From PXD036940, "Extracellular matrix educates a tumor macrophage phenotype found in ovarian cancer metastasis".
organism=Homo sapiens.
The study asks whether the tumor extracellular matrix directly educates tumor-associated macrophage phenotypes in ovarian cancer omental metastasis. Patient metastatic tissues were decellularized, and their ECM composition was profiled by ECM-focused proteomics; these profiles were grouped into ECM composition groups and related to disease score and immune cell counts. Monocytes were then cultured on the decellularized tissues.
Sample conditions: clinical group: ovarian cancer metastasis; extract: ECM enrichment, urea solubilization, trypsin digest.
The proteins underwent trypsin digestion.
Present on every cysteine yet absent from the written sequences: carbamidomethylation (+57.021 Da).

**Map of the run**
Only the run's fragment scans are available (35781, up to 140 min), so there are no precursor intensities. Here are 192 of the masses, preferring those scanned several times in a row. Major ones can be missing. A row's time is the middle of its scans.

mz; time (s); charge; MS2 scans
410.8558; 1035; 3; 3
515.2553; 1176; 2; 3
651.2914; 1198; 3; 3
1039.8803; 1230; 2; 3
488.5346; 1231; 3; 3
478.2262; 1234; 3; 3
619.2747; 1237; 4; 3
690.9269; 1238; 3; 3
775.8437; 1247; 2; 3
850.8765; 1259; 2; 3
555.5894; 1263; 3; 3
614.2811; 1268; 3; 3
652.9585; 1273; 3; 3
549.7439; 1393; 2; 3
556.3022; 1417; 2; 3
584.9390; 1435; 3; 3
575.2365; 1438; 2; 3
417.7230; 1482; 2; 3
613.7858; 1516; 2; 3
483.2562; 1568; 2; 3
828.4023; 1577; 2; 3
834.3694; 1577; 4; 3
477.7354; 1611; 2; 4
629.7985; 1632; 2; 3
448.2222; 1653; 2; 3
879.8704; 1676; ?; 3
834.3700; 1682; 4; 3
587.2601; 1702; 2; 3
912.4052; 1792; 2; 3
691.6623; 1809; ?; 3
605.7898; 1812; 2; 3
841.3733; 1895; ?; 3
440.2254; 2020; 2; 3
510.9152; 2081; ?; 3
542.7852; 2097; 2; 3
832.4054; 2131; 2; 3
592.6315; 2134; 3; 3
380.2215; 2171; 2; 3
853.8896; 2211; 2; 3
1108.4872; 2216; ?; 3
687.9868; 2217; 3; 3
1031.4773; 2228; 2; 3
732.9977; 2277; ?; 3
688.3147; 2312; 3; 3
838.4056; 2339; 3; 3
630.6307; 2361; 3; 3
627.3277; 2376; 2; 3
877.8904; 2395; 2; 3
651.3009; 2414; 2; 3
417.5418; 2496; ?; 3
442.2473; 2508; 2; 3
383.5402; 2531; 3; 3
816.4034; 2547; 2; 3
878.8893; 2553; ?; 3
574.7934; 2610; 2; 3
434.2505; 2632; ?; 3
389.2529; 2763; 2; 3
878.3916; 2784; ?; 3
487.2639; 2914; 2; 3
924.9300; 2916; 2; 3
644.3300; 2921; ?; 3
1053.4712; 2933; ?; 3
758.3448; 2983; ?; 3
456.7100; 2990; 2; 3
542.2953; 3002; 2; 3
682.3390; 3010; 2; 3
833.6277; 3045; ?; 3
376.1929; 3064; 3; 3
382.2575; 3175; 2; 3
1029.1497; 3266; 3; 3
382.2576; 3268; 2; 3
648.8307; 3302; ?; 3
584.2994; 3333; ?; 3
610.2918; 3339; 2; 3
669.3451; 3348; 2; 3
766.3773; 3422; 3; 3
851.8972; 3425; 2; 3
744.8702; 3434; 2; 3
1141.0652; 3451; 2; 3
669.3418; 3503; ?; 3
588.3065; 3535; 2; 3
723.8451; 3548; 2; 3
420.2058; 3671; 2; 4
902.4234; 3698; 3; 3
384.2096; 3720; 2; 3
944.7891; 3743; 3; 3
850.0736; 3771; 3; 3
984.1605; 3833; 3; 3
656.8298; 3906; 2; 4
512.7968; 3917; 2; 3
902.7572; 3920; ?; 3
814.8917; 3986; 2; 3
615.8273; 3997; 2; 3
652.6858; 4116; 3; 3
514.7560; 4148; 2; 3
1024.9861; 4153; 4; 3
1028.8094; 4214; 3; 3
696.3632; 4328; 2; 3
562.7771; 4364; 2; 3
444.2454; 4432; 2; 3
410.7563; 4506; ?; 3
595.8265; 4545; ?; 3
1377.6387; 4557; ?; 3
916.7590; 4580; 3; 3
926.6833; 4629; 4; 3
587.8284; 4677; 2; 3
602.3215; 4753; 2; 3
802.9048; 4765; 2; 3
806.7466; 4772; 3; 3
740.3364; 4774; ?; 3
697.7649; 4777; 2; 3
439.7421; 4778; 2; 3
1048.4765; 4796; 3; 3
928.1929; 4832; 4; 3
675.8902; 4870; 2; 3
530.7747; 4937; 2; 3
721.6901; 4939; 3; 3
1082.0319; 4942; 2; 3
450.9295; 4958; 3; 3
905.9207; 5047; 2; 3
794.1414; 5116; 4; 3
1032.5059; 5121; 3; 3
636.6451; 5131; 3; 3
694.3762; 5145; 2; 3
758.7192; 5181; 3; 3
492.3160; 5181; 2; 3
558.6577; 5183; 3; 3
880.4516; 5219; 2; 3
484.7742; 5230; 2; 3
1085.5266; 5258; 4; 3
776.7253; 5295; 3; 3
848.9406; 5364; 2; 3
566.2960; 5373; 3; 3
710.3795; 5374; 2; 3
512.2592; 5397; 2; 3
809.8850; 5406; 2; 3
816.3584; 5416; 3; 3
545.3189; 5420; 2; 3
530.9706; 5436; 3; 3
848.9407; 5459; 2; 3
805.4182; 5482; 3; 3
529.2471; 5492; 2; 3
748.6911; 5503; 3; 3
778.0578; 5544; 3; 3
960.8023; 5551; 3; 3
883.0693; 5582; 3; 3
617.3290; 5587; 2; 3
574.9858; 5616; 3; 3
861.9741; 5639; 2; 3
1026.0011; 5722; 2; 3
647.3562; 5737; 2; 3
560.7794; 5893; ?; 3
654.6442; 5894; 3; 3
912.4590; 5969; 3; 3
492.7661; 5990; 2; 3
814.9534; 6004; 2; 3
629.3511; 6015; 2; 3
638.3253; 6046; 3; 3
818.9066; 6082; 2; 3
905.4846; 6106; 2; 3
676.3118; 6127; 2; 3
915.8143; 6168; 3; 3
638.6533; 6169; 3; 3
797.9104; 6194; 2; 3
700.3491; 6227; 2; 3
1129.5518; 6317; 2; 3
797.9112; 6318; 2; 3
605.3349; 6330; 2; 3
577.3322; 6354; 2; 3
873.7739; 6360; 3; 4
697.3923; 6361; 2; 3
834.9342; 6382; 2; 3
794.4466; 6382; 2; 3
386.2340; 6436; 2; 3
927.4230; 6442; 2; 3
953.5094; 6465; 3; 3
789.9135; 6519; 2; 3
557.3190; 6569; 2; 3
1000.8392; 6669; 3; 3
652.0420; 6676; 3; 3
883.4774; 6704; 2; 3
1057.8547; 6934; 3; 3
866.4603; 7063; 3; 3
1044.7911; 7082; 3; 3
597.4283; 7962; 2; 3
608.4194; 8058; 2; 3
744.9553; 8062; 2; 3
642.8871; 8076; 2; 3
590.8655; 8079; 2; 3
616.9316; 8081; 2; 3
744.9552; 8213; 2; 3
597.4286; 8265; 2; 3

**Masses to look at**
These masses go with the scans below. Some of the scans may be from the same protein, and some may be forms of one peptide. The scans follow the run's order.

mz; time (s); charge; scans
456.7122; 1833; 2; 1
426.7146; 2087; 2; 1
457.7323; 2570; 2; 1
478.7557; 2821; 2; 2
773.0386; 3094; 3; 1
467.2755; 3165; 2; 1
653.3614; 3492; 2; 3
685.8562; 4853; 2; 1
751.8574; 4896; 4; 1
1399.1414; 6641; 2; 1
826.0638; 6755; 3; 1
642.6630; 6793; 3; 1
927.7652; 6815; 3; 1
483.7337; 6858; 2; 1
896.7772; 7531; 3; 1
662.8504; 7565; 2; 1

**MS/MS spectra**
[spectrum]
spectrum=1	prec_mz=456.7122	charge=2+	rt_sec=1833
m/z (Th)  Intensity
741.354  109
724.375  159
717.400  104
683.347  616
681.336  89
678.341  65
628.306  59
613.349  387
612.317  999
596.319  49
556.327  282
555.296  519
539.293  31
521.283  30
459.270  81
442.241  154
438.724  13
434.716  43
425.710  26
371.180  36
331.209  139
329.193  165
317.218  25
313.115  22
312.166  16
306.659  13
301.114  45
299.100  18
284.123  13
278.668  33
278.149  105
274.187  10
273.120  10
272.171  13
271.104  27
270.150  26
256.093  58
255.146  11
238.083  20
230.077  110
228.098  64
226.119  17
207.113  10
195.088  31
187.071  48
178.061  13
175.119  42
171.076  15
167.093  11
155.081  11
Putative peptide: GDQGP[Oxidation]P[Oxidation]GPR
ID confidence: 75%
From: Collagen alpha-1(XVII) chain (COL17A1, Q9UMD9), if the peptide is right
Annotation:
- 155.081: int. GP
- 171.076: int. GP[Oxidation]
- 175.119: y1
- 255.146: y2-NH3
- 272.171: y2
- 273.120: a3
- 278.149: y5²⁺
- 284.123: int. GP[Oxidation]P[Oxidation]
- 301.114: b3
- 306.659: y6²⁺
- 312.166: y3-NH3
- 329.193: y3
- 442.241: y4
- 612.317: y6

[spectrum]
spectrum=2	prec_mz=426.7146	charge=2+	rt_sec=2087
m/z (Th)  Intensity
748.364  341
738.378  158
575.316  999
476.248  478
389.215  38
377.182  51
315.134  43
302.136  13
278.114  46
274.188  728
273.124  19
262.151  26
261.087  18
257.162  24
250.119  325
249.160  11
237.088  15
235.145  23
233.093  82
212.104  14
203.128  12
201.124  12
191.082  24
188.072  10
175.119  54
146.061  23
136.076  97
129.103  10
Putative peptide: NYVSDVR
ID confidence: 99%
From: Cell surface glycoprotein MUC18 (MCAM, P43121)
Annotation:
- 136.076: imm Y
- 175.119: y1
- 250.119: a2
- 257.162: y2-NH3
- 261.087: b2-NH3
- 274.188: y2
- 278.114: b2
- 302.136: int. VSD
- 377.182: b3
- 389.215: y3
- 476.248: y4
- 575.316: y5
- 738.378: y6

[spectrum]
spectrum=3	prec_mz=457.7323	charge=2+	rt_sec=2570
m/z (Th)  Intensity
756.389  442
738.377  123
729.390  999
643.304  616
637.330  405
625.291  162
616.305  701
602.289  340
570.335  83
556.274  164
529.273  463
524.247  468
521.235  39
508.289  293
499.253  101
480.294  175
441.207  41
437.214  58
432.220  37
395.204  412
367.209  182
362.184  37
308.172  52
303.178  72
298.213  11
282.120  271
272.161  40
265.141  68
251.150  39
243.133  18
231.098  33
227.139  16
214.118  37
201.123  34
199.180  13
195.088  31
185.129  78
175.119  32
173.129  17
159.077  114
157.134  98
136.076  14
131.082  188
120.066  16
Putative peptide: SALSGHLET
ID confidence: 99%
From: Annexin A2 (ANXA2, P07355) (or a close relative)
Annotation:
- 120.066: y1
- 131.082: a2
- 159.077: b2
- 231.098: y2-H2O
- 272.161: b3
- 282.120: int. SGH
- 308.172: int. GHL
- 395.204: int. LSGH
- 437.214: int. GHLE
- 499.253: y4
- 556.274: y5
- 625.291: y6-H2O
- 643.304: y6
- 738.377: y7-H2O
- 756.389: y7

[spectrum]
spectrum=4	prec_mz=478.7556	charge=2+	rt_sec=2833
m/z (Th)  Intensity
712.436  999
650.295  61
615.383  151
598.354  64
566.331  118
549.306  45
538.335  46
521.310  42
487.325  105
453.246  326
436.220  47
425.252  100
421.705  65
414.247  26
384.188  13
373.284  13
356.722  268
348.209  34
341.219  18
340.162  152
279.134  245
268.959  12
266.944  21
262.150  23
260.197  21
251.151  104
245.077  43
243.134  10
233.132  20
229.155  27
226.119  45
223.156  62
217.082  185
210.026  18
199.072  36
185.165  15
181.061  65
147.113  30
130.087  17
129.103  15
Putative peptide: DEPQNLIK
ID confidence: 99%
From: Albumin (ALB, P02769, Bos taurus), a common contaminant
Annotation:
- 129.103: y1-H2O
- 130.087: y1-NH3
- 147.113: y1
- 217.082: a2
- 226.119: int. PQ
- 245.077: b2
- 260.197: y2
- 340.162: int. PQN
- 341.219: int. NLI
- 348.209: y6-NH3²⁺
- 356.722: y6²⁺
- 373.284: y3
- 453.246: int. PQNL
- 487.325: y4
- 566.331: int. PQNLI
- 598.354: y5-NH3
- 615.383: y5
- 712.436: y6

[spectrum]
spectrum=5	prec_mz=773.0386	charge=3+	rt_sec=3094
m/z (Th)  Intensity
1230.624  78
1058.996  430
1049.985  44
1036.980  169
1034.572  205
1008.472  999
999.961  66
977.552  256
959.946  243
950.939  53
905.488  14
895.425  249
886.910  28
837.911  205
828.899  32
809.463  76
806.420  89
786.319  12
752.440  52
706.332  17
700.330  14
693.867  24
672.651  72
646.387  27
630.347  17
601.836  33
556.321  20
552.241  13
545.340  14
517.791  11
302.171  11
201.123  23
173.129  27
Putative peptide: TVTPEDQCRPNNVCTGVLTR
ID confidence: 99%
From: Azurocidin (AZU1, P20160)
Annotation:
- 173.129: a2
- 201.123: b2
- 302.171: b3
- 545.340: y5
- 646.387: y6
- 672.651: y17³⁺
- 693.867: y12²⁺
- 706.332: y18³⁺
- 786.319: int. PEDQCR
- 806.420: y7
- 828.899: y14-H2O²⁺
- 837.911: y14²⁺
- 886.910: y15-NH3²⁺
- 895.425: y15²⁺
- 905.488: y8
- 950.939: y16-H2O²⁺
- 959.946: y16²⁺
- 999.961: y17-NH3²⁺
- 1008.472: y17²⁺
- 1049.985: y18-H2O²⁺
- 1058.996: y18²⁺
- 1230.624: y11

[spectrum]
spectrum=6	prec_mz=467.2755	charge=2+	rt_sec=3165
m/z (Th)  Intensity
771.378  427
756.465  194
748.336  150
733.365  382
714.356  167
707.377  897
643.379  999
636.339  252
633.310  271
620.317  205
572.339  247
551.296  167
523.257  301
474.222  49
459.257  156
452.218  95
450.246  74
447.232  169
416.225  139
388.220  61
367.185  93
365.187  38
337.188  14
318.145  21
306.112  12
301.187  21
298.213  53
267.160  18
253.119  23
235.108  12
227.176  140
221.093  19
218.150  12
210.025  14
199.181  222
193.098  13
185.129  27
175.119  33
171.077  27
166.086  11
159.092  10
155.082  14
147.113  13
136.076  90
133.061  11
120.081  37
Putative peptide: LLALASM[Oxidation]AK
ID confidence: 99%
From: Calponin-1 (CNN1, P51911)
Annotation:
- 147.113: y1
- 199.181: a2
- 218.150: y2
- 227.176: b2
- 298.213: b3
- 301.187: y3-CH4SO
- 306.112: int. ASM[Oxidation]
- 365.187: y3
- 388.220: y4-CH4SO
- 452.218: y4
- 459.257: y5-CH4SO
- 523.257: y5
- 572.339: y6-CH4SO
- 636.339: y6
- 643.379: y7-CH4SO
- 707.377: y7
- 756.465: y8-CH4SO

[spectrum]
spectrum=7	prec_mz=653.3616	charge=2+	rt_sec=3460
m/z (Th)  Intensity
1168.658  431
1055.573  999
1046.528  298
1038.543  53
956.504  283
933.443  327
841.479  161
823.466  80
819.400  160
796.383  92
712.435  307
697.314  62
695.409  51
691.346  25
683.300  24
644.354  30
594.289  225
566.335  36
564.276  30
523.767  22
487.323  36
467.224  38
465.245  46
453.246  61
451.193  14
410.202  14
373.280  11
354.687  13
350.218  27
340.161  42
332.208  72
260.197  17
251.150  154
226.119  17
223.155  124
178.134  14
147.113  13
Compared with scan 4, the neutral mass is about 349.21 Da heavier. The peaks in common include scan 4's y1, y2, y3, y4 and y6. Shifted by that mass: that scan's b2 to 594.289 (b5 here).
Putative peptide: HLVDEPQNLIK
ID confidence: 99%
From: Albumin (ALB, P02769, Bos taurus), a common contaminant
Annotation:
- 147.113: y1
- 223.155: a2
- 226.119: int. PQ
- 251.150: b2
- 260.197: y2
- 332.208: b3-H2O
- 340.161: int. PQN
- 350.218: b3
- 373.280: y3
- 410.202: b7²⁺
- 453.246: int. PQNL
- 465.245: b4
- 467.224: b8²⁺
- 487.323: y4
- 523.767: b9²⁺
- 594.289: b5
- 644.354: parent-H2O²⁺
- 691.346: b6
- 695.409: y6-NH3
- 712.435: y6
- 819.400: b7
- 823.466: y7-H2O
- 841.479: y7
- 933.443: b8
- 956.504: y8
- 1038.543: y9-NH3
- 1046.528: b9
- 1055.573: y9
- 1168.658: y10

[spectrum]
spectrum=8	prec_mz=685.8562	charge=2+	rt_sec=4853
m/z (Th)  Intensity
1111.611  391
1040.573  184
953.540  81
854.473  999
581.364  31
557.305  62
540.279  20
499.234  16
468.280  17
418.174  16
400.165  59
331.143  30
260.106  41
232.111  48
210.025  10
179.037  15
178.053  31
Putative peptide: CVASVPSIPGLN[Deamidated]R
ID confidence: 80%
From: Cell surface glycoprotein MUC18 (MCAM, P43121), if the peptide is right
Annotation:
- 232.111: a2
- 260.106: b2
- 331.143: b3
- 400.165: b4-H2O
- 418.174: b4
- 499.234: b5-H2O
- 540.279: y5-NH3
- 557.305: y5
- 854.473: y8
- 953.540: y9
- 1040.573: y10
- 1111.611: y11

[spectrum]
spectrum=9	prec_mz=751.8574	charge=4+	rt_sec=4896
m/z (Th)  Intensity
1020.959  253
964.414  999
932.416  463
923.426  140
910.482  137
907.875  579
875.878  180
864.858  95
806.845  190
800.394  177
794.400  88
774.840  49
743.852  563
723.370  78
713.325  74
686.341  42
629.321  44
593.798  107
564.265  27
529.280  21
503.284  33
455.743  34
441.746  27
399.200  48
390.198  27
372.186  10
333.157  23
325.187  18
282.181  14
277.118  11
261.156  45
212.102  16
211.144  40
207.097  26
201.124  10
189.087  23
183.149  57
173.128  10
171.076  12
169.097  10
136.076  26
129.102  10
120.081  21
Putative peptide: YGVKPHDIFEANDLFENTNHTQVQST
ID confidence: 90%
From: Calponin-1 (CNN1, P51911)
Annotation:
- 120.081: imm F
- 136.076: imm Y
- 189.087: y2-H2O
- 207.097: y2
- 390.198: b7-H2O²⁺
- 399.200: b7²⁺
- 455.743: b8²⁺
- 529.280: b9²⁺
- 593.798: b10²⁺
- 629.321: b11²⁺
- 686.341: b12²⁺
- 743.852: b13²⁺
- 800.394: y7
- 910.482: b8

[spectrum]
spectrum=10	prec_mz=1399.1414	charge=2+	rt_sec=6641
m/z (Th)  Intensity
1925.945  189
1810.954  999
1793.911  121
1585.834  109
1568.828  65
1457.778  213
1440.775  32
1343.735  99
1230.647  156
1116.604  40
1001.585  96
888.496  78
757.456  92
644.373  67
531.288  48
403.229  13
Putative peptide: SSM[Oxidation]SENGYDPQQNLNDLMLLQLDR
ID confidence: 99%
From: Azurocidin (AZU1, P20160)
Annotation:
- 403.229: y3
- 531.288: y4
- 644.373: y5
- 757.456: y6
- 888.496: y7
- 1001.585: y8
- 1116.604: y9
- 1230.647: y10
- 1343.735: y11
- 1457.778: y12
- 1585.834: y13
- 1793.911: y15-NH3
- 1810.954: y15

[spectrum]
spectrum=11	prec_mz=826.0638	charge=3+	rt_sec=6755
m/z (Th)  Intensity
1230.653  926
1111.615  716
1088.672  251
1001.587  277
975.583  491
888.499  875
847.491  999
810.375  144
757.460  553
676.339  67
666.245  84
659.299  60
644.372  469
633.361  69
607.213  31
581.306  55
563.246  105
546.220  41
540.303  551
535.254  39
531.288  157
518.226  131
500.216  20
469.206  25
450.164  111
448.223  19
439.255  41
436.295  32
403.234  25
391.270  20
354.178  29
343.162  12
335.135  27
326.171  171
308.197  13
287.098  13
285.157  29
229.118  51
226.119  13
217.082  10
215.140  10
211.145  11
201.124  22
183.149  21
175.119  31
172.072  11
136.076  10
Against scan 10, the neutral mass is about 321.10 Da lighter. Recurring here: that scan's y3, y4, y5, y6, y7, y8 and y10.
Putative peptide: SENGYDPQQNLNDLMLLQLDR
ID confidence: 99%
From: Azurocidin (AZU1, P20160)
Annotation:
- 136.076: imm Y
- 172.072: int. NG
- 175.119: y1
- 201.124: int. DL-CO
- 217.082: b2
- 226.119: int. PQ
- 229.118: int. DL
- 335.135: int. NGY
- 343.162: int. LND
- 354.178: int. PQQ
- 403.234: y3
- 450.164: int. NGYD
- 469.206: int. DPQQ
- 531.288: y4
- 581.306: int. PQQNL
- 644.372: y5
- 666.245: b6
- 757.460: y6
- 888.499: y7
- 1001.587: y8
- 1230.653: y10

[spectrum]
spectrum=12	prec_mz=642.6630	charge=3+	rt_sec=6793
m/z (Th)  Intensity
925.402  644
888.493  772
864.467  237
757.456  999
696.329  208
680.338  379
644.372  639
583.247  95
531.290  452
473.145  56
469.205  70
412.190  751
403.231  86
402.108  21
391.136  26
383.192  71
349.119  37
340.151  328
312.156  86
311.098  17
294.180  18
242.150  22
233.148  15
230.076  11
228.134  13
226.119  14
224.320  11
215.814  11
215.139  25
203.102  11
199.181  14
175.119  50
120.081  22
Against scan 11, this peptide measures about 550.20 Da lighter. The peaks in common include that scan's y1, y3, y4, y5, y6 and y7.
Putative peptide: DPQQNLNDLMLLQLDR
ID confidence: 99%
From: Azurocidin (AZU1, P20160)
Annotation:
- 175.119: y1
- 226.119: int. PQ
- 228.134: int. NL
- 230.076: int. ND
- 242.150: int. LQ
- 403.231: y3
- 469.205: b4
- 531.290: y4
- 583.247: b5
- 644.372: y5
- 696.329: b6
- 757.456: y6
- 888.493: y7
- 925.402: b8

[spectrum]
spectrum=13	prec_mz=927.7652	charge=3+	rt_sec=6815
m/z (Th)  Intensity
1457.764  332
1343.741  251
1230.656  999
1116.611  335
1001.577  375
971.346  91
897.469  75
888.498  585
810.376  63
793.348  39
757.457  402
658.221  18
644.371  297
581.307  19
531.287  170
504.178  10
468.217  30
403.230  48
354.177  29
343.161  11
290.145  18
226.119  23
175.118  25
Compared with scan 10, this peptide measures about 15.99 Da lighter. Recurring here: that scan's y5, y6, y7, y8, y9, y10, y11 and y12.
Putative peptide: SSMSENGYDPQQNLNDLMLLQLDR
ID confidence: 99%
From: Azurocidin (AZU1, P20160)
Annotation:
- 175.118: y1
- 226.119: int. PQ
- 290.145: y2
- 343.161: int. LND
- 354.177: int. PQQ
- 403.230: y3
- 468.217: int. PQQN
- 504.178: b5-H2O
- 531.287: y4
- 581.307: int. PQQNL
- 644.371: y5
- 757.457: y6
- 888.498: y7
- 897.469: y15-NH3²⁺
- 971.346: b9
- 1001.577: y8
- 1116.611: y9
- 1230.656: y10
- 1343.741: y11
- 1457.764: y12

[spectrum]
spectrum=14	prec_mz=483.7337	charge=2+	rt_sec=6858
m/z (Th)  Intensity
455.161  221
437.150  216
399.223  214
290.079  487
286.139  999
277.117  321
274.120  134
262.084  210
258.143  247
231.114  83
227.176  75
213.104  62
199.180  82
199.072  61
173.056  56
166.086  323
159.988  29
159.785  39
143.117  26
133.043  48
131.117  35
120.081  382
Putative peptide: DGIILCEF
ID confidence: 98%
From: Calponin-1 (CNN1, P51911)
Annotation:
- 120.081: imm F
- 133.043: imm C(cam)
- 166.086: y1
- 173.056: b2
- 199.180: int. II-CO
- 227.176: int. II
- 258.143: a3
- 262.084: int. CE-CO
- 274.120: int. LC
- 277.117: y2-H2O
- 286.139: b3
- 290.079: int. CE
- 399.223: b4
- 437.150: y3-H2O
- 455.161: y3

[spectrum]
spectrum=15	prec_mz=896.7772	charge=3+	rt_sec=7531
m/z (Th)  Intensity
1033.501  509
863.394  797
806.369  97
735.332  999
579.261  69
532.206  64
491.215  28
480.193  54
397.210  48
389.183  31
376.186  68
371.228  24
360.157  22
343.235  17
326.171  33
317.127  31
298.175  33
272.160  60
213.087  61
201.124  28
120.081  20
Putative peptide: SLAVLGDLNQDGFPDIAVGAPFDGDGK
ID confidence: 90%
From: Integrin alpha-7 (ITGA7, Q13683)
Annotation:
- 120.081: imm F
- 201.124: b2
- 213.087: int. PD
- 272.160: b3
- 326.171: int. PDI
- 343.235: a4
- 360.157: int. FPD
- 371.228: b4
- 376.186: y4
- 397.210: int. PDIA
- 491.215: y5
- 532.206: int. PFDGD
- 735.332: y7
- 806.369: y8
- 863.394: y9
- 1033.501: y11

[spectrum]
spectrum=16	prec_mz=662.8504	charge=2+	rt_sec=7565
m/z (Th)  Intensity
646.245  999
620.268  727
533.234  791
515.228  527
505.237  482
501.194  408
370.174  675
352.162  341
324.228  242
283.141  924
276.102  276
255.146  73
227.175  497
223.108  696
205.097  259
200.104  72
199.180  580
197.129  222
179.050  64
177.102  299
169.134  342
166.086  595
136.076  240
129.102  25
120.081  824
Putative peptide: LIPVPANSYFGF
ID confidence: 99%
From: a variant or close relative of Integrin alpha-7 (ITGA7, Q13683)
Annotation:
- 120.081: imm F
- 136.076: imm Y
- 166.086: y1
- 169.134: int. PV-CO
- 197.129: int. PV
- 199.180: a2
- 205.097: y2-H2O
- 223.108: y2
- 227.175: b2
- 283.141: int. PAN
- 324.228: b3
- 370.174: y3
- 515.228: y4-H2O
- 533.234: y4
- 620.268: y5

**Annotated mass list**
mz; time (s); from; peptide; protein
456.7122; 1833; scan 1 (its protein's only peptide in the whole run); GDQGP[Oxidation]P[Oxidation]GPR (uncertain); COL17A1, if the peptide is right (rests on one peptide)
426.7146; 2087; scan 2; NYVSDVR; MCAM
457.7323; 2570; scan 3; SALSGHLET; ANXA2 (or a close relative)
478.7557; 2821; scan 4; DEPQNLIK; ALB of Bos taurus, a contaminant
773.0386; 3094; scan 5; TVTPEDQCRPNNVCTGVLTR; AZU1
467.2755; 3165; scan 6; LLALASM[Oxidation]AK; CNN1
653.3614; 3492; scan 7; HLVDEPQNLIK; ALB of Bos taurus, a contaminant
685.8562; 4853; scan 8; CVASVPSIPGLN[Deamidated]R (uncertain); MCAM, if the peptide is right
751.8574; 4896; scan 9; YGVKPHDIFEANDLFENTNHTQVQST; CNN1
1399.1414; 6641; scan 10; SSM[Oxidation]SENGYDPQQNLNDLMLLQLDR; AZU1
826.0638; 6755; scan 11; SENGYDPQQNLNDLMLLQLDR; AZU1
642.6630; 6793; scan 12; DPQQNLNDLMLLQLDR; AZU1
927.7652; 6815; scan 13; SSMSENGYDPQQNLNDLMLLQLDR; AZU1
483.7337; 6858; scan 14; DGIILCEF; CNN1
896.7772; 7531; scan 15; SLAVLGDLNQDGFPDIAVGAPFDGDGK; ITGA7
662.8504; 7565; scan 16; LIPVPANSYFGF; a variant or close relative of ITGA7

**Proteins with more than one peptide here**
- Scans 4 and 7: 2 peptides of Albumin (ALB, P02769, Bos taurus), a common contaminant. These scans cover residues 402-412 of its 607 residues.
- Scans 5, 10, 11, 12 and 13: 4 peptides of Azurocidin (AZU1, P20160). These scans cover residues 100-123 and 173-192 of its 251 residues.
- Scans 6, 9 and 14: 3 peptides of Calponin-1 (CNN1, P51911). These scans cover residues 56-63 and 98-132 of its 297 residues.
- Scans 15 and 16: 2 peptides of Integrin alpha-7 (ITGA7, Q13683) or of its close relatives.